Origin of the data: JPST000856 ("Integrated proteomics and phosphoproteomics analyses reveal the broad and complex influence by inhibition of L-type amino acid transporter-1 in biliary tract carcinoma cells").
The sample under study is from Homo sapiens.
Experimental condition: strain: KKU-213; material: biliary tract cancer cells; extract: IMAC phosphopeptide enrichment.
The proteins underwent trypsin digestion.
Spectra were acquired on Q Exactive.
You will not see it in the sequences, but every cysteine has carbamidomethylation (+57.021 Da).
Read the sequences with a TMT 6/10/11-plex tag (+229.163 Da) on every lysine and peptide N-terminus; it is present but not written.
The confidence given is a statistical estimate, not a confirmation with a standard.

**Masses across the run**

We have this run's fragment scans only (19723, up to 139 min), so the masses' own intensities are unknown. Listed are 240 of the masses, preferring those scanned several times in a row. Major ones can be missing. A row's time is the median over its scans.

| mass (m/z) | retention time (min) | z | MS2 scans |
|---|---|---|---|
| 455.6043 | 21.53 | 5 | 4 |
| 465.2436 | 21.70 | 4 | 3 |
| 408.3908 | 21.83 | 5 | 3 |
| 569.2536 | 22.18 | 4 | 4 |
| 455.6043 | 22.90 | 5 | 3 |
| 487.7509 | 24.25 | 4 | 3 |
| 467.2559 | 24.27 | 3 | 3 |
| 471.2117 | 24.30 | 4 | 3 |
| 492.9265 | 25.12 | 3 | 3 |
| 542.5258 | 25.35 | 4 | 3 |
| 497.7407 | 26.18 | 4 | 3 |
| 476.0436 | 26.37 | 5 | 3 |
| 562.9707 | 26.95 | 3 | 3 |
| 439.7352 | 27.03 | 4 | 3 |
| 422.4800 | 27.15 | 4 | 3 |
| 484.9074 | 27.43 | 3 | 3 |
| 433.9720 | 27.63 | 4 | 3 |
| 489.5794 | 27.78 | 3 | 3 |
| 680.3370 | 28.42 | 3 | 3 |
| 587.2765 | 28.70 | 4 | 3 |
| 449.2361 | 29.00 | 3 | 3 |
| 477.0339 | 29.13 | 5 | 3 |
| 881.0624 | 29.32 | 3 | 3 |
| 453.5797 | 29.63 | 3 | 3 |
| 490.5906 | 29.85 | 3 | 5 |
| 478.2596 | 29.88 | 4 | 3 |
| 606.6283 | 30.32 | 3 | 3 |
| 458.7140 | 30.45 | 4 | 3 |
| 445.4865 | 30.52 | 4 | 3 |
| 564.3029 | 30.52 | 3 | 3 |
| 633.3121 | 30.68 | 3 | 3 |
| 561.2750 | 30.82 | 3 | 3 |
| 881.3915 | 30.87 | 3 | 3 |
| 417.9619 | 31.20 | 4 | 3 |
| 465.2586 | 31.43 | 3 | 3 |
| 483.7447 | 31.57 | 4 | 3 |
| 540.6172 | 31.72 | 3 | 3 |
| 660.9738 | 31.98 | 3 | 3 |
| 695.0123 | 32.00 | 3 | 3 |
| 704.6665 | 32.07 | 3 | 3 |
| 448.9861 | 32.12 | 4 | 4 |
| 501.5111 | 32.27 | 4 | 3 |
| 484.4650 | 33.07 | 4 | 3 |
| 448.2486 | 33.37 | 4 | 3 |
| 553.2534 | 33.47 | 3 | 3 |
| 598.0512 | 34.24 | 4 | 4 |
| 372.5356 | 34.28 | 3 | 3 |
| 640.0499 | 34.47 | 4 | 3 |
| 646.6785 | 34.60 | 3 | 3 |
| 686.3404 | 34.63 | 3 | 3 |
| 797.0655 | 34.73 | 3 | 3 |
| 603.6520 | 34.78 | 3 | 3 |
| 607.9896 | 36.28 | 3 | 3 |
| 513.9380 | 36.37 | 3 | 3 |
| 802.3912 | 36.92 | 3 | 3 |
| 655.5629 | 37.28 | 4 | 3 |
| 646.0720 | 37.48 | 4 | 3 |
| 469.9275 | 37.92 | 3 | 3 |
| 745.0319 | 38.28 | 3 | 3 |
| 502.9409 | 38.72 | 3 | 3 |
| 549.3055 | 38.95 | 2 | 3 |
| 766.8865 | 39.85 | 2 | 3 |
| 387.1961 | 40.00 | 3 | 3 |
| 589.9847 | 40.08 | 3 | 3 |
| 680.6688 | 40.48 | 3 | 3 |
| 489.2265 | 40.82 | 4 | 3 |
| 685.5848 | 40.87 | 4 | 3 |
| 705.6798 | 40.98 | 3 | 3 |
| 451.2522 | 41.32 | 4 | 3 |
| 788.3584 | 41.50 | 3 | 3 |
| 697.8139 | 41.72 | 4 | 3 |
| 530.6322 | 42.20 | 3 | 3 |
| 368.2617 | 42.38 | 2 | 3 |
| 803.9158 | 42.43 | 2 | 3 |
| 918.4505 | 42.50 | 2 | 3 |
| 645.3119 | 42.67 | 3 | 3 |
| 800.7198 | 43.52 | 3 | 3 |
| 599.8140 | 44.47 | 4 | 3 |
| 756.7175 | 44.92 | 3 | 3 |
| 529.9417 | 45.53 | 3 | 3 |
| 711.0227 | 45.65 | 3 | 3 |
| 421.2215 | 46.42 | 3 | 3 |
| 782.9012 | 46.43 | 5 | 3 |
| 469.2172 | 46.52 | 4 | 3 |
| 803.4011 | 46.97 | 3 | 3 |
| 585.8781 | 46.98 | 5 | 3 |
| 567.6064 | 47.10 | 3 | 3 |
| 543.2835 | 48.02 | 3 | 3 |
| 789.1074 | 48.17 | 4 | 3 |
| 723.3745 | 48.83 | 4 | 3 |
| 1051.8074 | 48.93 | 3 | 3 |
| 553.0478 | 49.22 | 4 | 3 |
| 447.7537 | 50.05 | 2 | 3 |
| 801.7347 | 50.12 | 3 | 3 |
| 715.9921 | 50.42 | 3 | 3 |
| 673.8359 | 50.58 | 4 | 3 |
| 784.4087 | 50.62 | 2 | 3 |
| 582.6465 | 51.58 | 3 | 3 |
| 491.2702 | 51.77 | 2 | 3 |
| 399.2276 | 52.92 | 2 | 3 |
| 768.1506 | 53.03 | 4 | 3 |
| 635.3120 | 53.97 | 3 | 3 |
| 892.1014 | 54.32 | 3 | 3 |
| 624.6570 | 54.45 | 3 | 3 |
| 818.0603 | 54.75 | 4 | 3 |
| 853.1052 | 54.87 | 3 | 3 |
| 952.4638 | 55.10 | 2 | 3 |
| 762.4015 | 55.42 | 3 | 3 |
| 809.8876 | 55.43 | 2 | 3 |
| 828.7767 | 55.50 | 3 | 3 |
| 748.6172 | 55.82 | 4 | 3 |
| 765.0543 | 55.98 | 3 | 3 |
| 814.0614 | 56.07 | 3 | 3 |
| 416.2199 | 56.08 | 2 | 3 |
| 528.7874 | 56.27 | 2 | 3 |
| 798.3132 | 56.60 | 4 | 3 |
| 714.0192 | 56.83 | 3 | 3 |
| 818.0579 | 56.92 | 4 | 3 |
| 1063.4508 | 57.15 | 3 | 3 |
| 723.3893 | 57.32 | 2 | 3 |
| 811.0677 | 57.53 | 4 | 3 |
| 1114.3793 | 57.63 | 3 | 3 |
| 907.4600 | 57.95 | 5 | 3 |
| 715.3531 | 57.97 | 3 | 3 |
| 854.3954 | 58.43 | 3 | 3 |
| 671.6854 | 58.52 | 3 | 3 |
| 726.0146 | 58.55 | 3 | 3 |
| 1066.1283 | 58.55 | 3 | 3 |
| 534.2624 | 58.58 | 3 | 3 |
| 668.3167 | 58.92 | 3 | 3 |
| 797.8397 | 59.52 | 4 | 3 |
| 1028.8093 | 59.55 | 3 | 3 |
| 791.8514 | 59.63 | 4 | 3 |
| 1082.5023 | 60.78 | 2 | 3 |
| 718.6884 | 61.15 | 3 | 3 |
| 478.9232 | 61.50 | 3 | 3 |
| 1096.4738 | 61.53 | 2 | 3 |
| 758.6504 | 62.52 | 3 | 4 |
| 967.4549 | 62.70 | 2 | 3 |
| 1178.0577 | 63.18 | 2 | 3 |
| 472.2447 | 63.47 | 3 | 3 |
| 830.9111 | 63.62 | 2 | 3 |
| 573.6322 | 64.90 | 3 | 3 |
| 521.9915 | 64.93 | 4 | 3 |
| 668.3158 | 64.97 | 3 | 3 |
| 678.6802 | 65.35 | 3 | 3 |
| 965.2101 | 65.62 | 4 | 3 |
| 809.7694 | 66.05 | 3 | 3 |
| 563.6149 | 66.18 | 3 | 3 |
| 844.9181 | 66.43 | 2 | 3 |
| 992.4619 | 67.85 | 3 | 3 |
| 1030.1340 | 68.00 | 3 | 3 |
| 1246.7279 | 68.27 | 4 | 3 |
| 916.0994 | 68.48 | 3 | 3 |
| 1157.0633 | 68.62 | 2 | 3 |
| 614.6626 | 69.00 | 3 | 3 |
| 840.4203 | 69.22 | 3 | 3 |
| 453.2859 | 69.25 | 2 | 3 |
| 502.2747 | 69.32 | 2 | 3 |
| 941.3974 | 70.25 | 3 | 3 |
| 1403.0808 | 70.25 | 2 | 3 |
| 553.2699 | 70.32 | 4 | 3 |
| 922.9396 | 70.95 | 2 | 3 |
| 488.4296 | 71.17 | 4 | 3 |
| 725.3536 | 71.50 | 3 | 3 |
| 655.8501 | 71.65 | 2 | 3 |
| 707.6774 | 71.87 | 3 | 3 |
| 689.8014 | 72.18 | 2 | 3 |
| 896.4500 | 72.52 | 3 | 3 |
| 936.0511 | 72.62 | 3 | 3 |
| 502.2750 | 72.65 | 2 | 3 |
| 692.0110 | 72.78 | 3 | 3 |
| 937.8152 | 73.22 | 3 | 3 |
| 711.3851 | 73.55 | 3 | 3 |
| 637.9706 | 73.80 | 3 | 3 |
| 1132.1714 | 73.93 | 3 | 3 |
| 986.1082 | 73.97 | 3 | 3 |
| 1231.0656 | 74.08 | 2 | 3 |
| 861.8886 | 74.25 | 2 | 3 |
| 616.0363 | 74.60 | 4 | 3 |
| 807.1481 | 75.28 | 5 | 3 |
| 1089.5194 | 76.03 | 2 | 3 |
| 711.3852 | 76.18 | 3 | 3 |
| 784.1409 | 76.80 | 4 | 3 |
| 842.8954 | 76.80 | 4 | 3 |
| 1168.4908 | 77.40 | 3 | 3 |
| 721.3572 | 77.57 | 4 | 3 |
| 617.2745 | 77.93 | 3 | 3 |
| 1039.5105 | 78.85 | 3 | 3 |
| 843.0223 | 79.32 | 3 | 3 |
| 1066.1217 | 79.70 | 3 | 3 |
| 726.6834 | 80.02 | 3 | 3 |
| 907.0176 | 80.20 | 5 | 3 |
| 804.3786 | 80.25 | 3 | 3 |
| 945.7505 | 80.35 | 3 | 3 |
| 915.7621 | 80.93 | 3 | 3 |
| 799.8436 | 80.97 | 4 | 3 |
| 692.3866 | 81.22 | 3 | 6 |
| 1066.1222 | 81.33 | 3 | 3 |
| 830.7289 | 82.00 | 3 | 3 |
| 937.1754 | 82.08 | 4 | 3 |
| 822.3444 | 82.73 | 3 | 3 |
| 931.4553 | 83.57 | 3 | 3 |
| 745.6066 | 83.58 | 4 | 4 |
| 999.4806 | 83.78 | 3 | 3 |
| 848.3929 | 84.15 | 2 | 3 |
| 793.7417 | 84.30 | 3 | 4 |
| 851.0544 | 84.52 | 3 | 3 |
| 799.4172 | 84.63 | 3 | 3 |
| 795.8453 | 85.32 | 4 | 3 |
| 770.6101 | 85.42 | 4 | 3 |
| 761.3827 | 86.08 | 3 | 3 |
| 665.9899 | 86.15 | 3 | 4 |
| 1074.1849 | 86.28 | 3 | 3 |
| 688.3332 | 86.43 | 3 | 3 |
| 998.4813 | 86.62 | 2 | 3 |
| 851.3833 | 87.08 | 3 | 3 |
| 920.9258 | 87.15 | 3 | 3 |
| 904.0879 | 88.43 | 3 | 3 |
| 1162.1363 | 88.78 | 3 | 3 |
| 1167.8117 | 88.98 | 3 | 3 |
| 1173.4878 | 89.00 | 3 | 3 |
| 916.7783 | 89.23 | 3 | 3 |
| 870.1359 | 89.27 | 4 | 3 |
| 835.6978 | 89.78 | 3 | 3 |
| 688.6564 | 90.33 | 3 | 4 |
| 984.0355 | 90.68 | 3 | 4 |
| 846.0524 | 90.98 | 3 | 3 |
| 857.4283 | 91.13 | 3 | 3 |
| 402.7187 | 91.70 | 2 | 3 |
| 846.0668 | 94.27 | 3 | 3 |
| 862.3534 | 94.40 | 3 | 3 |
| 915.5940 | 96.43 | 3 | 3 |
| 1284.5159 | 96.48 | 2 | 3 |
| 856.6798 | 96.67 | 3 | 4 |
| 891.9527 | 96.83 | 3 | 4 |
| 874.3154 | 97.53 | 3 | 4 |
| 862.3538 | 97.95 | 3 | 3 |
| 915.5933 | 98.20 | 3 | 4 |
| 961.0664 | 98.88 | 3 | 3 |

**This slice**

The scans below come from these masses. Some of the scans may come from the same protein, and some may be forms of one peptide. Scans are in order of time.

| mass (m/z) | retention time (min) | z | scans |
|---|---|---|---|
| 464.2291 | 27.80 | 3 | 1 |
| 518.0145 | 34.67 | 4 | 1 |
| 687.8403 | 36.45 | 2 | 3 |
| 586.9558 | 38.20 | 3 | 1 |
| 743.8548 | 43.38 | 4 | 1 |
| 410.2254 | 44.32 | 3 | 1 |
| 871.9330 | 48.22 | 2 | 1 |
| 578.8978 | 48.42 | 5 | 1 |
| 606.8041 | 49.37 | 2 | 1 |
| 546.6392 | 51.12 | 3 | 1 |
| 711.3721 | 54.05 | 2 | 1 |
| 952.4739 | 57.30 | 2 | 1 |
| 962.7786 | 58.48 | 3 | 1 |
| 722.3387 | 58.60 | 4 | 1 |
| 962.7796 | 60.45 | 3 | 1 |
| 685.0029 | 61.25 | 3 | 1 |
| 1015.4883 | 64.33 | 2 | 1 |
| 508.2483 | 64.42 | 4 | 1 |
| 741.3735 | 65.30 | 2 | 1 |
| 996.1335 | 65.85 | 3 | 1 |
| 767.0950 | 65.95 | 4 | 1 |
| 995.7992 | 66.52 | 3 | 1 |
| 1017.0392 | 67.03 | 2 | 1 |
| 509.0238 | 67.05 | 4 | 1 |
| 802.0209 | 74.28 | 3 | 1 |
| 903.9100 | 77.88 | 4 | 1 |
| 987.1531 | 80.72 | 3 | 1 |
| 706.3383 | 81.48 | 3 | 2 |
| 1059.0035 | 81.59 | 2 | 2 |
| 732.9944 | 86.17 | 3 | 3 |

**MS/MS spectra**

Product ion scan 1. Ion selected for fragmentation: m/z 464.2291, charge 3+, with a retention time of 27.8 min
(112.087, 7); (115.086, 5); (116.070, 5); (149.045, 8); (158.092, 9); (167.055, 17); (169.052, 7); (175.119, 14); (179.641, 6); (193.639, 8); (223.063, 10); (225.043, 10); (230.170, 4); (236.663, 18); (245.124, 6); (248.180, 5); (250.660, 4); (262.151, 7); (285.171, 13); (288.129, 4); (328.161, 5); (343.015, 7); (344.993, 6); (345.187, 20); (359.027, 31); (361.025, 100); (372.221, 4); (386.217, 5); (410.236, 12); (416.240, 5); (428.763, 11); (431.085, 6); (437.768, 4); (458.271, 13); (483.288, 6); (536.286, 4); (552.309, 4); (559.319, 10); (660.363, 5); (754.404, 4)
Fragment assignments: 112.087 imm. R-NH3; 158.092 y1-NH3; 175.119 y1; 193.639 b1++; 230.170 tag ion; 245.124 y2-NH3; 250.660 b2++; 262.151 y2; 285.171 b3-H3PO4++; 345.187 y3-CH4SO; 386.217 b5-H3PO4++; 458.271 y4-CH4SO; 483.288 b2-NH3; 559.319 y5-CH4SO; 660.363 y6-CH4SO
Proposed sequence: RNS[Phospho]TTIM[Oxidation]SR (likely, 80%); RNSTT[Phospho]IM[Oxidation]SR (unlikely, 10%); RNST[Phospho]TIM[Oxidation]SR (unlikely, 10%)
Localization is not certain.
Source protein: PABIR family member 2 (PABIR2, Q7Z309)

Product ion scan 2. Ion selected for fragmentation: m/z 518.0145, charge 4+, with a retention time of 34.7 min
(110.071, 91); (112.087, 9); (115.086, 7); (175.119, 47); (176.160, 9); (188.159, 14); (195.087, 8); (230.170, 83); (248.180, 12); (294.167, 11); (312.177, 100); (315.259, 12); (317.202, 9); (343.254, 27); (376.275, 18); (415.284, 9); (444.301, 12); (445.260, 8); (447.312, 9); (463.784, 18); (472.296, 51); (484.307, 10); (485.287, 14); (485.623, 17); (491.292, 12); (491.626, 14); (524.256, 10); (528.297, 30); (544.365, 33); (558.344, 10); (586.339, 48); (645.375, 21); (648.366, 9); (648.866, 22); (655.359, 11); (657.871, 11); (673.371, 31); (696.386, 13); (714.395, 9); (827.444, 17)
Fragment assignments: 110.071 imm. H; 112.087 imm. R-NH3; 175.119 y1; 195.087 int(GH); 230.170 tag ion; 294.167 y2-H2O; 312.177 y2; 315.259 a1; 343.254 b1; 415.284 int(GK); 444.301 a2; 472.296 b2; 524.256 y4; 558.344 a3; 586.339 b3; 645.375 a4; 655.359 b4-H2O; 673.371 b4; 827.444 b6
Proposed sequence: LENSPGHGKS[Phospho]PDHR (confident, 99%)
Source protein: Angiomotin-like protein 1 (AMOTL1, Q8IY63)

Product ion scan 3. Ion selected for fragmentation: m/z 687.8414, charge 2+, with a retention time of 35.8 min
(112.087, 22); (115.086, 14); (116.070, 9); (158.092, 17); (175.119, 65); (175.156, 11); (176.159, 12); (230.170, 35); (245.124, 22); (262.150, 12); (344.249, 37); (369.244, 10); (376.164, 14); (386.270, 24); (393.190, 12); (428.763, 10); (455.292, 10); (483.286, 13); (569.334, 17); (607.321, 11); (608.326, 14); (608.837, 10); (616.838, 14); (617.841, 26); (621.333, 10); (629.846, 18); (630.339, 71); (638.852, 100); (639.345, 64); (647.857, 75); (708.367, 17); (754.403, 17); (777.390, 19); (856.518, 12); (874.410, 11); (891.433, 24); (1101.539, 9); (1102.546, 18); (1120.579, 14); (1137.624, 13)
Fragment assignments: 112.087 imm. R-NH3; 158.092 y1-NH3; 175.119 y1; 230.170 tag ion; 245.124 y2-NH3; 262.150 y2; 376.164 y3-NH3; 386.270 b1; 393.190 y3; 483.286 b2-NH3; 569.334 b3-H3PO4; 607.321 y5; 638.852 prec-H3PO4++; 708.367 y6; 777.390 y7-H3PO4; 891.433 y8-H3PO4
Proposed sequence: RNS[Phospho]TTIMSR (confident, 98%)
Source protein: PABIR family member 2 (PABIR2, Q7Z309)

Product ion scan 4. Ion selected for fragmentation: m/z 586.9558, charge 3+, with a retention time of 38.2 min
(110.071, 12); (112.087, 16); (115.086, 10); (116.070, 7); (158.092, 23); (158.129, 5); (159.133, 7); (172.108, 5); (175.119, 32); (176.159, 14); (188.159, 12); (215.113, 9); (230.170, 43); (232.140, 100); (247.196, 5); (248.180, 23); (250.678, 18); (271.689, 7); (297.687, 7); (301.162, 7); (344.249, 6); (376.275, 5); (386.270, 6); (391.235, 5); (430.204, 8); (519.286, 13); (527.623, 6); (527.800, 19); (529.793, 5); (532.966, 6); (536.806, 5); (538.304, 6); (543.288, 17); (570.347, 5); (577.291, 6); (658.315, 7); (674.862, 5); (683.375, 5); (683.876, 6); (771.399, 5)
Fragment assignments: 112.087 imm. R-NH3; 158.092 y1-NH3; 175.119 y1; 215.113 y2-NH3; 230.170 tag ion; 232.140 y2; 271.689 b2++; 386.270 b1; 430.204 y4-CH4SO; 527.800 b7-H3PO4++; 543.288 y5-CH4SO; 658.315 y6-CH4SO; 771.399 y7-CH4SO
Proposed sequence: RRS[Phospho]NTLDIM[Oxidation]DGR (possible, 55%); RRSNT[Phospho]LDIM[Oxidation]DGR (possible, 40%)
Localization is not certain.
Source protein: Protein furry homolog-like (FRYL, O94915)

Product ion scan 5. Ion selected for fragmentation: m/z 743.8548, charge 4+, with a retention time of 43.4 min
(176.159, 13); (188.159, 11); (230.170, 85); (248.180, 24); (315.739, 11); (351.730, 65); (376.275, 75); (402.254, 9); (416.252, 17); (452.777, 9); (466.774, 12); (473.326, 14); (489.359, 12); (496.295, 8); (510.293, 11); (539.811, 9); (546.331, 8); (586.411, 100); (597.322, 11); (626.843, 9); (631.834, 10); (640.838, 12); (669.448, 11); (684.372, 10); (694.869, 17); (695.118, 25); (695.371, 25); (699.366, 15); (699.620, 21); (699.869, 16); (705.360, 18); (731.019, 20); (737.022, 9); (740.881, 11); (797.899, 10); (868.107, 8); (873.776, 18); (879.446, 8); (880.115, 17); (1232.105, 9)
Fragment assignments: 230.170 tag ion; 351.730 b2++; 376.275 y1; 416.252 b3++; 466.774 b4++; 489.359 y2; 510.293 b5++; 586.411 y3; 597.322 b7++; 631.834 b8-H2O++; 640.838 b8++; 669.448 y4-H3PO4; 705.360 b9++; 740.881 b10++; 797.899 b11++
Proposed sequence: KDETSSSSEANS[Phospho]RCQT[Phospho]PIK (confident, 99%)
Source protein: Histone-lysine N-methyltransferase EZH2 (EZH2, Q15910)

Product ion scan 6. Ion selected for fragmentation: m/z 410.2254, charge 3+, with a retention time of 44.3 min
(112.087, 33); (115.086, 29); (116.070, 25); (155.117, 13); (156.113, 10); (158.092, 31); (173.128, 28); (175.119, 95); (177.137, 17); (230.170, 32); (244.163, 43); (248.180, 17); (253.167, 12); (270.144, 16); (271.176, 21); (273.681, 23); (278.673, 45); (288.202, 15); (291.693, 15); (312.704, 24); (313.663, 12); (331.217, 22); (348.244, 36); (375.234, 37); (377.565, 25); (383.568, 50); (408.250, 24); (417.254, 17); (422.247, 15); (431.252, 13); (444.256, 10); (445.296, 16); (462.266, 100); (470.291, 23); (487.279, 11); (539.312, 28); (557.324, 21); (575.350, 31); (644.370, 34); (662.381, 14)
Fragment assignments: 112.087 imm. R-NH3; 158.092 y1-NH3; 175.119 y1; 230.170 tag ion; 244.163 b2++; 271.176 y2-NH3; 278.673 b3-H3PO4++; 288.202 y2; 331.217 b1; 375.234 y3; 377.565 prec-H3PO4+++; 422.247 b6-H3PO4++; 444.256 y4-H2O; 462.266 y4; 470.291 b2-NH3; 575.350 y5; 644.370 y6-H3PO4
Proposed sequence: TRS[Phospho]LSSLR (confident, 99%)
Source protein: Protein furry homolog-like (FRYL, O94915)

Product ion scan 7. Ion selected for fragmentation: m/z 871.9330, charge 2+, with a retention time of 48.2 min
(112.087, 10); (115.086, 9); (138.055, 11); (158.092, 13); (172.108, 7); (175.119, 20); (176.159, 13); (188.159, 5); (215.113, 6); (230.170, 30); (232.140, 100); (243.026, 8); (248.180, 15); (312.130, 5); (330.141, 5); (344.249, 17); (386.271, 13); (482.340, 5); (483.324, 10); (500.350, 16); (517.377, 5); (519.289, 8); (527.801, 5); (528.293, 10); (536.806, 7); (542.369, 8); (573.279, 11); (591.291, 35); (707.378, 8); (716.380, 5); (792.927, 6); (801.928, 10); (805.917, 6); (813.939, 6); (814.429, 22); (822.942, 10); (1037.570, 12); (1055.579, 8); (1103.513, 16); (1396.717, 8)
Fragment assignments: 112.087 imm. R-NH3; 158.092 y1-NH3; 175.119 y1; 215.113 y2-NH3; 230.170 tag ion; 232.140 y2; 330.141 y3-NH3; 386.271 b1; 527.801 b7-H3PO4++; 542.369 b2; 573.279 y5-H2O; 591.291 y5; 707.378 b10-H3PO4++; 822.942 prec-H3PO4++; 1103.513 y10-H3PO4
Proposed sequence: RRS[Phospho]NTLDIMDGR (possible, 60%); RRSNT[Phospho]LDIMDGR (unlikely, 35%)
Localization is not certain.
Source protein: Protein furry homolog-like (FRYL, O94915)

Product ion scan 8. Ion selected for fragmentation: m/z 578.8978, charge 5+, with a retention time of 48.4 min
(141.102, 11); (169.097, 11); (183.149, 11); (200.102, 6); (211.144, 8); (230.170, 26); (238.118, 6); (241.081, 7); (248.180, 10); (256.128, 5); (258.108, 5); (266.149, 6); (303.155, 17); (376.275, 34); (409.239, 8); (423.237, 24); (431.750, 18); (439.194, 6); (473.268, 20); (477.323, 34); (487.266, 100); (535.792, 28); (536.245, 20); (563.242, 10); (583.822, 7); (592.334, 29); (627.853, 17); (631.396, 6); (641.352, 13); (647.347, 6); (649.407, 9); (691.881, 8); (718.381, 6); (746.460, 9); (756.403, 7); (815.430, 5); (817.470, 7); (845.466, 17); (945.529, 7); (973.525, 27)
Fragment assignments: 141.102 int(PA-CO); 169.097 int(PA); 183.149 int(PL-CO); 200.102 int(AQ); 211.144 int(PL); 230.170 tag ion; 238.118 int(PAS-H2O); 256.128 int(PAS); 258.108 int(EQ); 266.149 int(PPA); 376.275 y1; 423.237 b6++; 477.323 y2; 487.266 b7++; 535.792 b8++; 583.822 b9-NH3++; 592.334 b9++; 627.853 b10++; 631.396 y4-H2O; 641.352 y12-H3PO4++; 649.407 y4; 691.881 b11++; 746.460 y5; 756.403 b12++; 817.470 a6; 845.466 b6; 945.529 a7; 973.525 b7
Proposed sequence: RATASEQPLAQEPPASGGS[Phospho]PATTK (likely, 70%); RATASEQPLAQEPPAS[Phospho]GGSPATTK (unlikely, 20%)
Localization is not certain.
Source protein: Ladinin-1 (LAD1, O00515)

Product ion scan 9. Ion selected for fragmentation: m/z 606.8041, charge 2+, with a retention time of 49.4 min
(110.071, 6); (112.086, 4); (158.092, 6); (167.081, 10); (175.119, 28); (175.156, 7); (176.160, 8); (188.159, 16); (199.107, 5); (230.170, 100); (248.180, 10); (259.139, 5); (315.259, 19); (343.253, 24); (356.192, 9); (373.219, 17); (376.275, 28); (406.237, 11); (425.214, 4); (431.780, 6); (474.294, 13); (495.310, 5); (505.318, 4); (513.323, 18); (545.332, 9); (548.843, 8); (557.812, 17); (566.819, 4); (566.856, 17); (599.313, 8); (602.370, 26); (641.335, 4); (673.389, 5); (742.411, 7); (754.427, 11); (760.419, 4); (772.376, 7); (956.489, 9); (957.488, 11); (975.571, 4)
Fragment assignments: 112.086 imm. R-NH3; 158.092 y1-NH3; 175.119 y1; 230.170 tag ion; 259.139 y2-NH3; 315.259 a1; 343.253 b1; 356.192 y3-NH3; 373.219 y3; 474.294 b2; 545.332 b3; 557.812 prec-H3PO4++; 641.335 y7-H3PO4; 673.389 b5; 742.411 b6-H3PO4; 772.376 y8-H3PO4
Proposed sequence: LMAGAS[Phospho]PTR (confident, 99%)
Source protein: Sterol regulatory element-binding protein 1 (SREBF1, P36956) (or a close relative)

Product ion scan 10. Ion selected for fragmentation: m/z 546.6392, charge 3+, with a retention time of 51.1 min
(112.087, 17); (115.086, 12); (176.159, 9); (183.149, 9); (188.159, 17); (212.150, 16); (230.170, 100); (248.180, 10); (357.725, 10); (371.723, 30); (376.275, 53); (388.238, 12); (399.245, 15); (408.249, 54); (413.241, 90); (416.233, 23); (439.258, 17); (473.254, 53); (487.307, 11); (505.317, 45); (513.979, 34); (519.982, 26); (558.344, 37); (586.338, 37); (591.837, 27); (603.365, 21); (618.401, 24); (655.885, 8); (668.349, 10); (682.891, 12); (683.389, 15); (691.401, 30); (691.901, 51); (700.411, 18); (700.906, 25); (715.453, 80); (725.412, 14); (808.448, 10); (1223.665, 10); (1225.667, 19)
Fragment assignments: 112.087 imm. R-NH3; 230.170 tag ion; 371.723 b5++; 376.275 y1; 388.238 a2; 413.241 b6-H3PO4++; 416.233 b2; 473.254 b3; 487.307 y2-H2O; 505.317 y2; 513.979 prec-H3PO4+++; 558.344 a4; 586.338 b4; 618.401 y3; 715.453 y4; 725.412 b5-NH3
Proposed sequence: GEGIRT[Phospho]PLEK (confident, 99%)
Source protein: Chromodomain-helicase-DNA-binding protein 3 (CHD3, Q12873)

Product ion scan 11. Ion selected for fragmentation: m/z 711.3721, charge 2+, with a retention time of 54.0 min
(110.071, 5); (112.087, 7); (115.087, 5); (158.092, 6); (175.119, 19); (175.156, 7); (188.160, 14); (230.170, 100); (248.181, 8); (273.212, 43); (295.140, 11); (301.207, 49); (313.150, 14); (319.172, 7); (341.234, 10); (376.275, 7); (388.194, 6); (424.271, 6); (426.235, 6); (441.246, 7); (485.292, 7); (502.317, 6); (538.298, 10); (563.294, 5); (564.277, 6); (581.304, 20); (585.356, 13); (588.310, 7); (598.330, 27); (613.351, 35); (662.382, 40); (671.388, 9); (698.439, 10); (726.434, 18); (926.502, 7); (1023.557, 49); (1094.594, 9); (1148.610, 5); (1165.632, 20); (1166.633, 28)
Fragment assignments: 112.087 imm. R-NH3; 158.092 y1-NH3; 175.119 y1; 230.170 tag ion; 273.212 a1; 295.140 int(PSQ-H2O); 301.207 b1; 313.150 int(PSQ); 319.172 y3; 388.194 y4-H3PO4; 426.235 int(PSQL); 485.292 b3; 585.356 a4; 598.330 y6-H3PO4; 613.351 b4; 662.382 prec-H3PO4++; 698.439 a5; 726.434 b5; 926.502 y9-H3PO4; 1023.557 y10-H3PO4
Proposed sequence: APSQLPLS[Phospho]GSR (probable, 90%); APSQLPLSGS[Phospho]R (unlikely, 5%)
Localization is not certain.
Source protein: Kinesin-like protein KIFC1 (KIFC1, Q9BW19)

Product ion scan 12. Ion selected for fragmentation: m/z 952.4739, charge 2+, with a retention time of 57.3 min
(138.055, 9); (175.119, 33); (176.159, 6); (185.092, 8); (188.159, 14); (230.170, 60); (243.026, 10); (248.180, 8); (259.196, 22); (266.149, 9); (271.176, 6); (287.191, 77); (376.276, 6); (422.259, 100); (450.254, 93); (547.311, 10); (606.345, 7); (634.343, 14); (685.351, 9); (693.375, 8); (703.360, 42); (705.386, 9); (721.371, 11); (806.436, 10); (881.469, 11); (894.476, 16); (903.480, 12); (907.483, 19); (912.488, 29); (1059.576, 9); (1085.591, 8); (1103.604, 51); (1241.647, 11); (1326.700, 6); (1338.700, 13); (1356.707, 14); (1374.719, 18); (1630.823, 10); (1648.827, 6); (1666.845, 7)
Fragment assignments: 175.119 y1; 185.092 int(PS); 230.170 tag ion; 259.196 a1; 271.176 y2-NH3; 287.191 b1; 422.259 a2; 450.254 b2; 547.311 b3; 606.345 a4; 634.343 b4; 703.360 b5-H3PO4; 705.386 y7; 806.436 y8; 903.480 prec-H3PO4++; 907.483 y9; 1085.591 y11-H2O; 1103.604 y11; 1356.707 y14-H3PO4
Proposed sequence: GYPSS[Phospho]PVTTASGTTLR (probable, 90%); GYPS[Phospho]SPVTTASGTTLR (unlikely, 10%)
Localization is not certain.
Source protein: Chromodomain-helicase-DNA-binding protein 8 (CHD8, Q9HCK8)

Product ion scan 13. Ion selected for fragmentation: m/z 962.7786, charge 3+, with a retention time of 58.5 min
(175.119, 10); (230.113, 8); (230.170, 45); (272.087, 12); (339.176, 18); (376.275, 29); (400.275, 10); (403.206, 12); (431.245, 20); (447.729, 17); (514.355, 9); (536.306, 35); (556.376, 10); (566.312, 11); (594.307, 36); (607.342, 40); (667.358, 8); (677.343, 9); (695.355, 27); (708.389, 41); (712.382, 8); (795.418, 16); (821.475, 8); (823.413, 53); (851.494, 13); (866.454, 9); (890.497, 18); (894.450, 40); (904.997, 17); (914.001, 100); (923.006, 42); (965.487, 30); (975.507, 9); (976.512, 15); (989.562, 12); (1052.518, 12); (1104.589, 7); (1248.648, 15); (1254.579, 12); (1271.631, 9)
Fragment assignments: 230.113 int(TQ); 230.170 tag ion; 376.275 y1; 431.245 b3; 536.306 y2; 566.312 a4; 594.307 b4; 607.342 y3; 667.358 a5; 677.343 b5-H2O; 695.355 b5; 708.389 y4; 795.418 a6; 821.475 y5; 823.413 b6; 866.454 a7; 890.497 y6-H3PO4; 894.450 b7; 965.487 b8; 989.562 y7-H3PO4; 1052.518 b9; 1104.589 y8-H3PO4; 1248.648 y10-H3PO4; 1254.579 b11
Proposed sequence: GGSYTQAASSDSAQGSDVS[Phospho]LTACK (confident, 99%)
Source protein: HLA class I histocompatibility antigen, A alpha chain (HLA-A, P04439)

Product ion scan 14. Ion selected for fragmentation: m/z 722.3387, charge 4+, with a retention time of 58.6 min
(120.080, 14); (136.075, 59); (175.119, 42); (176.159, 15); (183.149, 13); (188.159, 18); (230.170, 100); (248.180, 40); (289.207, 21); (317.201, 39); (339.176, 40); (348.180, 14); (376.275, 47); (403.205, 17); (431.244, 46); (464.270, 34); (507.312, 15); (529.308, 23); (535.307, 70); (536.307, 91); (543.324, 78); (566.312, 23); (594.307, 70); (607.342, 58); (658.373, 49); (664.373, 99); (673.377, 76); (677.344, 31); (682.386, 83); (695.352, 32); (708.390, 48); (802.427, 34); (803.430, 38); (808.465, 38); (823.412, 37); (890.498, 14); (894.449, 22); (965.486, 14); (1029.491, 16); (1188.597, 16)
The same neutral mass as scan 13, in a different charge state and at about the same time. Recurring here: scan 13's b5, b6, b7, b8, y1, y2, y3 and y4.
Fragment assignments: 136.075 imm. Y; 230.170 tag ion; 376.275 y1; 431.244 b3; 536.307 y2; 566.312 a4; 594.307 b4; 607.342 y3; 677.344 b5-H2O; 695.352 b5; 708.390 y4; 823.412 b6; 890.498 y6-H3PO4; 894.449 b7; 965.486 b8
Proposed sequence: GGSYTQAASSDSAQGSDVS[Phospho]LTACK (possible, 55%); GGSYTQAAS[Phospho]SDSAQGSDVSLTACK (unlikely, 10%); GGSYTQAASS[Phospho]DSAQGSDVSLTACK (unlikely, 10%); GGSYTQAASSDS[Phospho]AQGSDVSLTACK (unlikely, 10%)
Localization is not certain.
Source protein: HLA class I histocompatibility antigen, A alpha chain (HLA-A, P04439)

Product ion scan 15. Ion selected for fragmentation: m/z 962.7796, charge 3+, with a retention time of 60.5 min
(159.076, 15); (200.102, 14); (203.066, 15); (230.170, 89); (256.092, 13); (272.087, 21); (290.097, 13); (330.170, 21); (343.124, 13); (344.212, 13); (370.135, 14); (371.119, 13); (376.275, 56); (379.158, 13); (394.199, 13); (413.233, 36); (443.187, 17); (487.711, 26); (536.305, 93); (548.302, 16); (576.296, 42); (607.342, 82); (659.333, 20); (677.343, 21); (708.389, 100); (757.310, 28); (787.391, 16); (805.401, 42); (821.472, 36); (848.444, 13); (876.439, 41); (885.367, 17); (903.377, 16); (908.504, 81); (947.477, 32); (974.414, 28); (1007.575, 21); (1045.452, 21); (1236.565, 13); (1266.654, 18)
Same precursor as scan 13, but 2 min later. A modification may sit on another residue here, which would move the fragments between the two sites. The peaks in common include scan 13's y1, y2, y3, y4 and y5.
Fragment assignments: 159.076 int(AS); 200.102 int(QA); 203.066 int(SD); 230.170 tag ion; 272.087 int(SSD-H2O); 290.097 int(SSD); 344.212 b2; 376.275 y1; 413.233 b3-H3PO4; 536.305 y2; 576.296 b4-H3PO4; 607.342 y3; 677.343 b5-H3PO4; 708.389 y4; 757.310 b5-H2O; 805.401 b6-H3PO4; 821.472 y5; 876.439 b7-H3PO4; 885.367 b6-H2O; 903.377 b6; 908.504 y6; 947.477 b8-H3PO4; 974.414 b7; 1007.575 y7; 1045.452 b8; 1236.565 b11-H3PO4; 1266.654 y10
Proposed sequence: GGS[Phospho]YTQAASSDSAQGSDVSLTACK (confident, 99%)
Source protein: HLA class I histocompatibility antigen, A alpha chain (HLA-A, P04439)

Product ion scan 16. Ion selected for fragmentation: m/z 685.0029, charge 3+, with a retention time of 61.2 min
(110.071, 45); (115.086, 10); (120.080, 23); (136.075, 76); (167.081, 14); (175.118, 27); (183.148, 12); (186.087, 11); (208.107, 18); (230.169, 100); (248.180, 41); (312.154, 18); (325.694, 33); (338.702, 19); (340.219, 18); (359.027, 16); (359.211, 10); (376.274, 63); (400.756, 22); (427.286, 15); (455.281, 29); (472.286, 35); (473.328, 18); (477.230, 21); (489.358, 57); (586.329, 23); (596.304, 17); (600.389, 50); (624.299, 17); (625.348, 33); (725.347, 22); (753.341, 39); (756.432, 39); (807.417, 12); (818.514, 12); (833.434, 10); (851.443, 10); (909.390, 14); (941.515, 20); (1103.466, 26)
Fragment assignments: 136.075 imm. Y; 175.118 y1; 230.169 tag ion; 427.286 a2; 455.281 b2; 472.286 y4; 586.329 y5; 625.348 b4-H3PO4; 756.432 y7; 851.443 b6-H3PO4; 941.515 y9
Proposed sequence: PQTS[Phospho]PEYGQGINPISR (likely, 80%); PQT[Phospho]SPEYGQGINPISR (unlikely, 15%)
Localization is not certain.
Source protein: Double-stranded RNA-binding protein Staufen homolog 1 (STAU1, O95793)

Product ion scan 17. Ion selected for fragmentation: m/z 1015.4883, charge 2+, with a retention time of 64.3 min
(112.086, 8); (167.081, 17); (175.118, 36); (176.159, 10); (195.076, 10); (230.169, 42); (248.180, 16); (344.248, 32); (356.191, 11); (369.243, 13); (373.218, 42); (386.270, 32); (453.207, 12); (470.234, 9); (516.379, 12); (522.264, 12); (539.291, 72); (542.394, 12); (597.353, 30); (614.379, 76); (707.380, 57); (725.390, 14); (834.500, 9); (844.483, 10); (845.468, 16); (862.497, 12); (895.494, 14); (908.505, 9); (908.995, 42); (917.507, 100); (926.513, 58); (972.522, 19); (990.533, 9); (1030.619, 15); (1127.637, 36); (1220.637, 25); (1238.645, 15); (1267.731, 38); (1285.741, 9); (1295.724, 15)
Fragment assignments: 112.086 imm. R-NH3; 175.118 y1; 230.169 tag ion; 356.191 y3-NH3; 373.218 y3; 386.270 b1; 539.291 y5-H3PO4; 597.353 b3-NH3; 614.379 b3; 707.380 y7-H3PO4; 834.500 a5; 844.483 b5-H2O; 845.468 b5-NH3; 862.497 b5; 1127.637 b8-H3PO4; 1295.724 b10-H3PO4
Proposed sequence: RIDFTPVS[Phospho]PAPS[Phospho]PTR (confident, 98%)
Source protein: PABIR family member 2 (PABIR2, Q7Z309)

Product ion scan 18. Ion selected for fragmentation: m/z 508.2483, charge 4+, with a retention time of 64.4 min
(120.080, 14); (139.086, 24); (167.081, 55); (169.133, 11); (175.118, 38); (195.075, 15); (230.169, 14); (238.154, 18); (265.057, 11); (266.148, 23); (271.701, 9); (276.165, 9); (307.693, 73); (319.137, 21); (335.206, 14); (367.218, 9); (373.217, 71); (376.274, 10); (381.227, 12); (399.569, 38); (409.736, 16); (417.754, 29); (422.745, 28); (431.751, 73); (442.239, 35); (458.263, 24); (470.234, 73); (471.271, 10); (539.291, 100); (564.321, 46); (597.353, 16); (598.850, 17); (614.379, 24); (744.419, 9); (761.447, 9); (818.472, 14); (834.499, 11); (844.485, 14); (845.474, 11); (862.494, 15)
Same neutral mass as scan 17, in a different charge state and at about the same time. Recurring here: that scan's b3, b5, y1 and y3.
Fragment assignments: 120.080 imm. F; 175.118 y1; 230.169 tag ion; 265.057 int(S[Phospho]P); 266.148 int(PAP); 276.165 y2; 307.693 b3++; 319.137 y5++; 373.217 y3; 381.227 b4++; 422.745 b5-H2O++; 431.751 b5++; 442.239 y4-H3PO4; 471.271 b6-H2O++; 539.291 y5-H3PO4; 564.321 b8-H3PO4++; 597.353 b3-NH3; 614.379 b3; 744.419 b4-NH3; 761.447 b4; 834.499 a5; 844.485 b5-H2O; 845.474 b5-NH3; 862.494 b5
Proposed sequence: RIDFTPVS[Phospho]PAPS[Phospho]PTR (probable, 95%)
Source protein: PABIR family member 2 (PABIR2, Q7Z309)

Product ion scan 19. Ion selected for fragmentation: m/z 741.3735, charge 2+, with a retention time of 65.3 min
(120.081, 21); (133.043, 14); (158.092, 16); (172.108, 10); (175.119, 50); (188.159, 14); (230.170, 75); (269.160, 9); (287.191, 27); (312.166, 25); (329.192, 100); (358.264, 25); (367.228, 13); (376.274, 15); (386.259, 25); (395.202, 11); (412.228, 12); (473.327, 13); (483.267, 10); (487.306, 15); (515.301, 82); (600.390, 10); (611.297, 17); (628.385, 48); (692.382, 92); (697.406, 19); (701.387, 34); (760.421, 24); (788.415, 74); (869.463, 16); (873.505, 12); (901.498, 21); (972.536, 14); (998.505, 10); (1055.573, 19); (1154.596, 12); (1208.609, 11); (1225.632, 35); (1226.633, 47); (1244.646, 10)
Fragment assignments: 133.043 imm. C(cam); 158.092 y1-NH3; 175.119 y1; 230.170 tag ion; 287.191 b1; 312.166 y3-NH3; 329.192 y3; 358.264 a2; 386.259 b2; 412.228 y4-H3PO4; 483.267 y5-H3PO4; 487.306 a3; 515.301 b3; 600.390 a4; 628.385 b4; 692.382 prec-H3PO4++; 760.421 a5; 788.415 b5; 869.463 y8-H3PO4; 873.505 a6; 901.498 b6; 972.536 b7; 998.505 y9-H3PO4; 1055.573 b8-H3PO4
Proposed sequence: GVEICIAT[Phospho]PGR (confident, 99%)
Source protein: Probable ATP-dependent RNA helicase DDX5 (DDX5, P17844) (or a close relative)

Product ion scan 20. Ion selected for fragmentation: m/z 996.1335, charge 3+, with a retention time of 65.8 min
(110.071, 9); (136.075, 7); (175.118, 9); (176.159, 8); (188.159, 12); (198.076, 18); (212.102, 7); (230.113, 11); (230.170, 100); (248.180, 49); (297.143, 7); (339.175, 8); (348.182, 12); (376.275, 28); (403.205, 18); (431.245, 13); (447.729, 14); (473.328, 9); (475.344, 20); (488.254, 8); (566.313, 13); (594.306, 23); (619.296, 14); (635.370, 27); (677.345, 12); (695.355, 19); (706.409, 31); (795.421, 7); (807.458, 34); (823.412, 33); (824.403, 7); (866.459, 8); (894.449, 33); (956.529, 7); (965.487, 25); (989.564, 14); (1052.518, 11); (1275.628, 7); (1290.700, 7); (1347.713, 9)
Fragment assignments: 136.075 imm. Y; 212.102 int(TQ-H2O); 230.113 int(TQ); 230.170 tag ion; 431.245 b3; 475.344 y2; 566.313 a4; 594.306 b4; 635.370 y3; 677.345 b5-H2O; 695.355 b5; 706.409 y4; 795.421 a6; 807.458 y5; 823.412 b6; 866.459 a7; 894.449 b7; 965.487 b8; 989.564 y7-H3PO4; 1052.518 b9; 1290.700 y10-H3PO4; 1347.713 y11-H3PO4
Proposed sequence: GGSYTQAASSDSAQGSDVS[Phospho]LTACKV via the M+1 peak (likely, 80%); GGSYTQAASSDSAQGS[Phospho]DVSLTACKV via the M+1 peak (unlikely, 10%)
Localization is not certain.
Source protein: HLA class I histocompatibility antigen, A alpha chain (HLA-A, P04439)

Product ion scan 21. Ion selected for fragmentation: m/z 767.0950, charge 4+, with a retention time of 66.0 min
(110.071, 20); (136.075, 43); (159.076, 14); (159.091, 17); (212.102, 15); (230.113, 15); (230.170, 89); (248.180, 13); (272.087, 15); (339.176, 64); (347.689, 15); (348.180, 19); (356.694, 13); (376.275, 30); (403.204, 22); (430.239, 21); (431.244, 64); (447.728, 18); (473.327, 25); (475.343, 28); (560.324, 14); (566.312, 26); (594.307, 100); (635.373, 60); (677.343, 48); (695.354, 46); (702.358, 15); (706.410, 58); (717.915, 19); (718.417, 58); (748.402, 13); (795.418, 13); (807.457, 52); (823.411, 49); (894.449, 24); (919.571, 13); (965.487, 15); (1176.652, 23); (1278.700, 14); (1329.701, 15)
Fragment assignments: 136.075 imm. Y; 159.076 int(SA); 212.102 int(TQ-H2O); 230.113 int(TQ); 230.170 tag ion; 431.244 b3; 475.343 y2; 566.312 a4; 594.307 b4; 635.373 y3; 677.343 b5-H2O; 695.354 b5; 706.410 y4; 795.418 a6; 807.457 y5; 823.411 b6; 894.449 b7; 965.487 b8
Proposed sequence: GGSYTQAAS[Phospho]SDSAQGSDVS[Phospho]LTACKV (unlikely, 10%); GGSYTQAAS[Phospho]SDSAQGS[Phospho]DVSLTACKV (unlikely, 10%); GGSYTQAASSDSAQGS[Phospho]DVS[Phospho]LTACKV (unlikely, 10%); GGSYTQAASS[Phospho]DSAQGSDVS[Phospho]LTACKV (unlikely, 10%)
Localization is not certain.
Source protein: HLA class I histocompatibility antigen, A alpha chain (HLA-A, P04439), if the peptide is right

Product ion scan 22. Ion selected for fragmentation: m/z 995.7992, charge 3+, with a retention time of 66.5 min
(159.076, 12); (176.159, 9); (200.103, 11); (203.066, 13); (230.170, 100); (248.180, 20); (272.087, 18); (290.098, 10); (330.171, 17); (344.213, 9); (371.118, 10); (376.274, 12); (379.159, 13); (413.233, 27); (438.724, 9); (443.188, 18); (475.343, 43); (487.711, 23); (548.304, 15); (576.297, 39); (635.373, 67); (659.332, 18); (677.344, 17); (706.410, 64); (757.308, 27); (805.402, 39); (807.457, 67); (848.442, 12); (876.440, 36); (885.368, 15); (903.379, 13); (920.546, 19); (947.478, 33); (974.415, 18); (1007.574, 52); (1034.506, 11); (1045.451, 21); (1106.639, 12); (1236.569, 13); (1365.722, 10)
Relative to scan 15, this peptide measures about 99.06 Da heavier. Shared peaks include that scan's b2, b6, b7 and b8. Shifted by that mass: that scan's y1 to 475.343 (y2 here), y2 to 635.373 (y3 here), y3 to 706.410 (y4 here), y4 to 807.457 (y5 here), y5 to 920.546 (y6 here).
Fragment assignments: 159.076 int(AS); 200.103 int(QA); 203.066 int(SD); 230.170 tag ion; 272.087 int(SSD-H2O); 290.098 int(SSD); 344.213 b2; 413.233 b3-H3PO4; 475.343 y2; 576.297 b4-H3PO4; 635.373 y3; 677.344 b5-H3PO4; 706.410 y4; 757.308 b5-H2O; 805.402 b6-H3PO4; 807.457 y5; 876.440 b7-H3PO4; 885.368 b6-H2O; 903.379 b6; 920.546 y6; 947.478 b8-H3PO4; 974.415 b7; 1007.574 y7; 1034.506 b9-H3PO4; 1045.451 b8; 1106.639 y8; 1236.569 b11-H3PO4; 1365.722 y11
Proposed sequence: GGS[Phospho]YTQAASSDSAQGSDVSLTACKV (confident, 99%)
Source protein: HLA class I histocompatibility antigen, A alpha chain (HLA-A, P04439)

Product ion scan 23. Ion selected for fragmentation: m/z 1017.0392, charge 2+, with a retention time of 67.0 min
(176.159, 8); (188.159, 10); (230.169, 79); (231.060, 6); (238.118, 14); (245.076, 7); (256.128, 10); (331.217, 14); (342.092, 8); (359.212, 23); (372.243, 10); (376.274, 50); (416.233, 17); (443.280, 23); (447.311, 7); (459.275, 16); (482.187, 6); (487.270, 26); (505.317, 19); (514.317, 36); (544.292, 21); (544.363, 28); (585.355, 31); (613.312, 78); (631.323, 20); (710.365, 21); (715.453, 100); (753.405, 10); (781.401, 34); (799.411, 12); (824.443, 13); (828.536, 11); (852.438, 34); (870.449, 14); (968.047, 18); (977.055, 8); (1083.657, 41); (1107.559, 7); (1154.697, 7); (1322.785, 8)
Fragment assignments: 230.169 tag ion; 238.118 int(PGT-H2O); 256.128 int(PGT); 331.217 a1; 359.212 b1; 376.274 y1; 416.233 b2; 459.275 a3; 487.270 b3; 505.317 y2; 544.292 b4; 613.312 b5-H3PO4; 710.365 b6-H3PO4; 715.453 y4; 781.401 b7-H3PO4; 828.536 y5; 852.438 b8-H3PO4; 968.047 prec-H3PO4++; 1083.657 y8; 1107.559 b11-H3PO4; 1154.697 y9; 1322.785 y11
Proposed sequence: EGAGS[Phospho]PAAPGTLPLEK (probable, 95%)
Source protein: Transcription factor SOX-15 (SOX15, O60248)

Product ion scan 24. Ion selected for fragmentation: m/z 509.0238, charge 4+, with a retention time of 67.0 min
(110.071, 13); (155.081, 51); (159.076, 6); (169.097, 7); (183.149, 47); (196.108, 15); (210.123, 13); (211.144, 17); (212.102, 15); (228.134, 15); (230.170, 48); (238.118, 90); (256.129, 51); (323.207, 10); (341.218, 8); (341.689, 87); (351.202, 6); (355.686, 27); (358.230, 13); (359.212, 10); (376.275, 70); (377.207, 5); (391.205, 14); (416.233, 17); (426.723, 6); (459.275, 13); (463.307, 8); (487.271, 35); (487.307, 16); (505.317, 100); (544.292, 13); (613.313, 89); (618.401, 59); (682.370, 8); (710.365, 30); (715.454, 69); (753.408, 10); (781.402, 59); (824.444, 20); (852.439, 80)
Same neutral mass as scan 23, in a different charge state and at about the same time. The peaks in common include that scan's b1, b2, b3, b4, y1, y2 and y4.
Fragment assignments: 155.081 int(PG); 159.076 int(GT); 169.097 int(PA); 183.149 int(LP-CO); 211.144 int(LP); 230.170 tag ion; 238.118 int(PGT-H2O); 256.129 int(PGT); 358.230 y4++; 359.212 b1; 376.275 y1; 416.233 b2; 459.275 a3; 487.271 b3; 487.307 y2-H2O; 505.317 y2; 544.292 b4; 613.313 b5-H3PO4; 618.401 y3; 710.365 b6-H3PO4; 715.454 y4; 781.402 b7-H3PO4; 852.439 b8-H3PO4
Proposed sequence: EGAGS[Phospho]PAAPGTLPLEK (confident, 99%)
Source protein: Transcription factor SOX-15 (SOX15, O60248)

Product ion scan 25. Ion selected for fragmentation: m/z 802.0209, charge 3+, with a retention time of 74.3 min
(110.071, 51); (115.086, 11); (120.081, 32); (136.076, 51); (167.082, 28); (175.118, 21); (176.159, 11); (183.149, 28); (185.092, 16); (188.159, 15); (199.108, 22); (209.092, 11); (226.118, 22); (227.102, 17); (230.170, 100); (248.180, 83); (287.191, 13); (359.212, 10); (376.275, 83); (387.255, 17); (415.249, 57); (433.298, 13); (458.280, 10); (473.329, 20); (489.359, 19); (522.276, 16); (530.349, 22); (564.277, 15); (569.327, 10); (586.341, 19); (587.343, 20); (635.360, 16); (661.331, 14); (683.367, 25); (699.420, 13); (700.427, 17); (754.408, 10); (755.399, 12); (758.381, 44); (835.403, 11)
Fragment assignments: -
Proposed sequence: not identified

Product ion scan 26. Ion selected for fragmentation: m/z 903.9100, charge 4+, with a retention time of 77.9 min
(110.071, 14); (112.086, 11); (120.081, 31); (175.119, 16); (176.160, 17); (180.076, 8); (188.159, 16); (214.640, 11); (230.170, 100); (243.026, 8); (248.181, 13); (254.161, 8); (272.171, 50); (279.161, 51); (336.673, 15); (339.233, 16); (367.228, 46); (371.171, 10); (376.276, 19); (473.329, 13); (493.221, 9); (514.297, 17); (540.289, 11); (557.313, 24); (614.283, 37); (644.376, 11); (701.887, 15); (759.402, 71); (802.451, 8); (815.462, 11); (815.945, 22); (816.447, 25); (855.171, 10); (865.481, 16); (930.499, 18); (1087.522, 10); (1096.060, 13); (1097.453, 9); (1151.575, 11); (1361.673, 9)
Fragment assignments: 110.071 imm. H; 112.086 imm. R-NH3; 120.081 imm. F; 175.119 y1; 214.640 y3++; 230.170 tag ion; 254.161 y2-H2O; 272.171 y2; 279.161 y4++; 336.673 y5++; 339.233 a1; 367.228 b1; 493.221 y8-H3PO4++; 514.297 b2; 540.289 y4-NH3; 557.313 y4; 614.283 y10-H3PO4++; 644.376 b7++; 701.887 b8++; 759.402 b9++; 815.462 b5; 815.945 b10++; 816.447 b10++ isotope; 865.481 b11++
Proposed sequence: HFSTLKDDDLVEFS[Phospho]DLES[Phospho]EDDERPR (confident, 99%)
Source protein: Chromodomain-helicase-DNA-binding protein 8 (CHD8, Q9HCK8)

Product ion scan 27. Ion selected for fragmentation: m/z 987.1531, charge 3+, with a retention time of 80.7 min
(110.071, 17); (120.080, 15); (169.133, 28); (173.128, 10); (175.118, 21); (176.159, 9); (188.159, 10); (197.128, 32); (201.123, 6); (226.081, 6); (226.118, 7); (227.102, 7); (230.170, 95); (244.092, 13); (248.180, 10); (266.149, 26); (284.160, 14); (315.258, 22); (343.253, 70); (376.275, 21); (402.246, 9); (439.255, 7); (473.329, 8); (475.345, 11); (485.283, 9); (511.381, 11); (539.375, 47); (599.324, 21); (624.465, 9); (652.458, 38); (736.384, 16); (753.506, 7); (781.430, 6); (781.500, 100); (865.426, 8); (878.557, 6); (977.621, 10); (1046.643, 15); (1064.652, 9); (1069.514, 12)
Fragment assignments: 110.071 imm. H; 120.080 imm. F; 169.133 int(PV-CO); 173.128 int(SI-CO); 175.118 y1; 197.128 int(PV); 201.123 int(SI); 226.081 int(NE-H2O); 227.102 int(EP); 230.170 tag ion; 244.092 int(NE); 266.149 int(PVS-H2O); 284.160 int(PVS); 315.258 a1; 343.253 b1; 402.246 y3; 439.255 int(PVIE); 485.283 y4-H3PO4; 511.381 a3; 539.375 b3; 599.324 y5-H3PO4; 624.465 a4; 652.458 b4; 736.384 y6-H3PO4; 753.506 a5; 781.500 b5; 865.426 y7-H3PO4; 878.557 b6; 977.621 b7; 1046.643 b8-H2O; 1064.652 b8; 1069.514 y9-H3PO4
Proposed sequence: LPVIEPVSINEENEGFEHNT[Phospho]QVR (confident, 99%)
Source protein: Non-structural maintenance of chromosomes element 4 homolog A (NSMCE4A, Q9NXX6)

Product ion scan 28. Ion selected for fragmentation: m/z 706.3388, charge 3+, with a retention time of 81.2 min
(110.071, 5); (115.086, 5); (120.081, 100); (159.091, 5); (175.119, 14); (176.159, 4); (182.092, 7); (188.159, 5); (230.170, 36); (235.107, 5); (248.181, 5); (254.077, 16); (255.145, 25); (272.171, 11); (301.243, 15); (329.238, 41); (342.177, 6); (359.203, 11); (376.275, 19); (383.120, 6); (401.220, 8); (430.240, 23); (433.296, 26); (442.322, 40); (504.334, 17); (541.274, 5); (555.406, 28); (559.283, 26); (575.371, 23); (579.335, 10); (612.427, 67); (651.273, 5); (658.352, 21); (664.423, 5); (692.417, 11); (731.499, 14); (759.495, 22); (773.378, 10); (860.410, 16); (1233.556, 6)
Fragment assignments: 120.081 imm. F; 175.119 y1; 230.170 tag ion; 235.107 int(FS); 255.145 y2-NH3; 272.171 y2; 301.243 a1; 329.238 b1; 342.177 y3-NH3; 359.203 y3; 430.240 y4; 442.322 b2; 541.274 y5-H2O; 555.406 b3; 559.283 y5; 612.427 b4; 658.352 y6; 731.499 a5; 759.495 b5; 773.378 y7; 860.410 y8
Proposed sequence: VLLGFSS[Phospho]DESDVEASPR (possible, 60%); VLLGFS[Phospho]SDESDVEASPR (possible, 40%)
Localization is not certain.
Source protein: Inner nuclear membrane protein Man1 (LEMD3, Q9Y2U8)

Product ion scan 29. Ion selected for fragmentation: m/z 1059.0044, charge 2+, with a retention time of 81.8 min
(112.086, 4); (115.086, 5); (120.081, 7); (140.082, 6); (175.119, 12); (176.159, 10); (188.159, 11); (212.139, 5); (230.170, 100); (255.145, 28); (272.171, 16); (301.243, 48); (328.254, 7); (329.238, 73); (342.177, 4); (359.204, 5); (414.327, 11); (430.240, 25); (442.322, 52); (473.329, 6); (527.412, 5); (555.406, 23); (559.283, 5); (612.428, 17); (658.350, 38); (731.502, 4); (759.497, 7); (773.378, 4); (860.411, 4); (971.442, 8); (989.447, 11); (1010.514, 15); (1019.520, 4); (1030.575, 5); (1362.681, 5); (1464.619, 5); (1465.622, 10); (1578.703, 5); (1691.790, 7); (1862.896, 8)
Fragment assignments: 112.086 imm. R-NH3; 120.081 imm. F; 175.119 y1; 230.170 tag ion; 255.145 y2-NH3; 272.171 y2; 301.243 a1; 329.238 b1; 342.177 y3-NH3; 359.204 y3; 414.327 a2; 430.240 y4; 442.322 b2; 527.412 a3; 555.406 b3; 559.283 y5; 612.428 b4; 658.350 y6; 731.502 a5; 759.497 b5; 773.378 y7; 860.411 y8; 971.442 y9-H2O; 989.447 y9; 1030.575 b8-H3PO4; 1464.619 y14-H3PO4
Proposed sequence: VLLGFS[Phospho]SDESDVEASPR (possible, 55%); VLLGFSS[Phospho]DESDVEASPR (possible, 45%)
Localization is not certain.
Source protein: Inner nuclear membrane protein Man1 (LEMD3, Q9Y2U8)

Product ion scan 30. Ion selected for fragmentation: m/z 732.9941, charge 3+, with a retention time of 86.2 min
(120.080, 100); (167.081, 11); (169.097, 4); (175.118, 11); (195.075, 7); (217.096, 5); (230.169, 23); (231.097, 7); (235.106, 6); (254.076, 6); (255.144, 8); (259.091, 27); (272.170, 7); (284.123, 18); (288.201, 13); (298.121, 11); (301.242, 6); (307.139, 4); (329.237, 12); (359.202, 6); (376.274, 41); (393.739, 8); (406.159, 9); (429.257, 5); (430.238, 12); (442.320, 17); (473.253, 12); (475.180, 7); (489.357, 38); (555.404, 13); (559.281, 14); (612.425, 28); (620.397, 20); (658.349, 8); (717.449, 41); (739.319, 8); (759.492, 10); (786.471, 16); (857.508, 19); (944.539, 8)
Fragment assignments: 120.080 imm. F; 175.118 y1; 230.169 tag ion; 255.144 y2-NH3; 272.170 y2; 301.242 a1; 329.237 b1; 359.202 y3; 430.238 y4; 442.320 b2; 555.404 b3; 559.281 y5; 612.425 b4; 658.349 y6; 759.492 b5
Proposed sequence: VLLGFS[Phospho]SDES[Phospho]DVEASPR (possible, 40%); VLLGFSS[Phospho]DES[Phospho]DVEASPR (possible, 40%); VLLGFS[Phospho]S[Phospho]DESDVEASPR (unlikely, 20%)
Localization is not certain.
Source protein: Inner nuclear membrane protein Man1 (LEMD3, Q9Y2U8)

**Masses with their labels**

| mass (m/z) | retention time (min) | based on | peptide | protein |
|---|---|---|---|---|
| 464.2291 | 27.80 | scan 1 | RNS[Phospho]TTIM[Oxidation]SR (site uncertain) | PABIR2 |
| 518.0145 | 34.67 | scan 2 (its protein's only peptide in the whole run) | LENSPGHGKS[Phospho]PDHR | AMOTL1 (rests on one peptide) |
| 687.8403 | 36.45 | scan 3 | RNS[Phospho]TTIMSR | PABIR2 |
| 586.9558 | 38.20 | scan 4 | RRS[Phospho]NTLDIM[Oxidation]DGR (site uncertain) | FRYL |
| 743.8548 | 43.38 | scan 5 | KDETSSSSEANS[Phospho]RCQT[Phospho]PIK | EZH2 |
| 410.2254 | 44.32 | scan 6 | TRS[Phospho]LSSLR | FRYL |
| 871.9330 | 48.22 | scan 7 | RRS[Phospho]NTLDIMDGR (site uncertain) | FRYL |
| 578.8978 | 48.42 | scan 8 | RATASEQPLAQEPPASGGS[Phospho]PATTK (site uncertain) | LAD1 |
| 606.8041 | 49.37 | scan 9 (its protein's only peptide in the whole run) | LMAGAS[Phospho]PTR | SREBF1 (or a close relative) (rests on one peptide) |
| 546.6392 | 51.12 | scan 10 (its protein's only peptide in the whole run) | GEGIRT[Phospho]PLEK | CHD3 (rests on one peptide) |
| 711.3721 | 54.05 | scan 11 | APSQLPLS[Phospho]GSR (site uncertain) | KIFC1 |
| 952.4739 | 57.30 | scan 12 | GYPSS[Phospho]PVTTASGTTLR (site uncertain) | CHD8 |
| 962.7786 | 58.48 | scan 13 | GGSYTQAASSDSAQGSDVS[Phospho]LTACK | HLA-A |
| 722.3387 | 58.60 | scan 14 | GGSYTQAASSDSAQGSDVS[Phospho]LTACK (site uncertain) | HLA-A |
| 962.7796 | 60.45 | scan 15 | GGS[Phospho]YTQAASSDSAQGSDVSLTACK | HLA-A |
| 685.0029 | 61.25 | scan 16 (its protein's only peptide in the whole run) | PQTS[Phospho]PEYGQGINPISR (site uncertain) | STAU1 (rests on one peptide) |
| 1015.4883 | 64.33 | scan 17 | RIDFTPVS[Phospho]PAPS[Phospho]PTR | PABIR2 |
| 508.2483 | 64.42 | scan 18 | RIDFTPVS[Phospho]PAPS[Phospho]PTR | PABIR2 |
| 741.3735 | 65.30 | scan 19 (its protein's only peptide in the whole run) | GVEICIAT[Phospho]PGR | DDX5 (or a close relative) (rests on one peptide) |
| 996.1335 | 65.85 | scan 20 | GGSYTQAASSDSAQGSDVS[Phospho]LTACKV via the M+1 peak (site uncertain) | HLA-A |
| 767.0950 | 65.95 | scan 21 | GGSYTQAAS[Phospho]SDSAQGSDVS[Phospho]LTACKV (only a guess) | HLA-A, if the peptide is right |
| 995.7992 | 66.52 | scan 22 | GGS[Phospho]YTQAASSDSAQGSDVSLTACKV | HLA-A |
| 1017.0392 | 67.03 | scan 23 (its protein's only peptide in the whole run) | EGAGS[Phospho]PAAPGTLPLEK | SOX15 (rests on one peptide) |
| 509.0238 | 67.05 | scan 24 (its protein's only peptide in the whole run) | EGAGS[Phospho]PAAPGTLPLEK | SOX15 (rests on one peptide) |
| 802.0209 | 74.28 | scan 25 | unlabelled | - |
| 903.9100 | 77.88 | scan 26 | HFSTLKDDDLVEFS[Phospho]DLES[Phospho]EDDERPR | CHD8 |
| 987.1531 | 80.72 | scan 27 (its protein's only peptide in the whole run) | LPVIEPVSINEENEGFEHNT[Phospho]QVR | NSMCE4A (rests on one peptide) |
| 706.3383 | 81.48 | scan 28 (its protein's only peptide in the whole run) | VLLGFSS[Phospho]DESDVEASPR (site uncertain) | LEMD3 (rests on one peptide) |
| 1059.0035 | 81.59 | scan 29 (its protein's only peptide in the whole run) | VLLGFS[Phospho]SDESDVEASPR (site uncertain) | LEMD3 (rests on one peptide) |
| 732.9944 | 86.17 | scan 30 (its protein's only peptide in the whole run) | VLLGFS[Phospho]SDES[Phospho]DVEASPR (site uncertain) | LEMD3 (rests on one peptide) |

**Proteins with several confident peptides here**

- Scans 1, 3, 17 and 18: 2 peptides of PABIR family member 2 (PABIR2, Q7Z309). These scans cover residues 48-56 and 108-122 of its 247 residues.
- Scans 4, 6 and 7: 2 peptides of Protein furry homolog-like (FRYL, O94915). These scans cover residues 1955-1966 and 1976-1983 of its 3013 residues.
- Scans 12 and 26: 2 peptides of Chromodomain-helicase-DNA-binding protein 8 (CHD8, Q9HCK8). These scans cover residues 1407-1431 and 2515-2530 of its 2581 residues.
- Scans 13, 14, 15, 20 and 22: 2 peptides of HLA class I histocompatibility antigen, A alpha chain (HLA-A, P04439). These scans cover residues 341-365 of its 365 residues. Scan 21 may belong here too.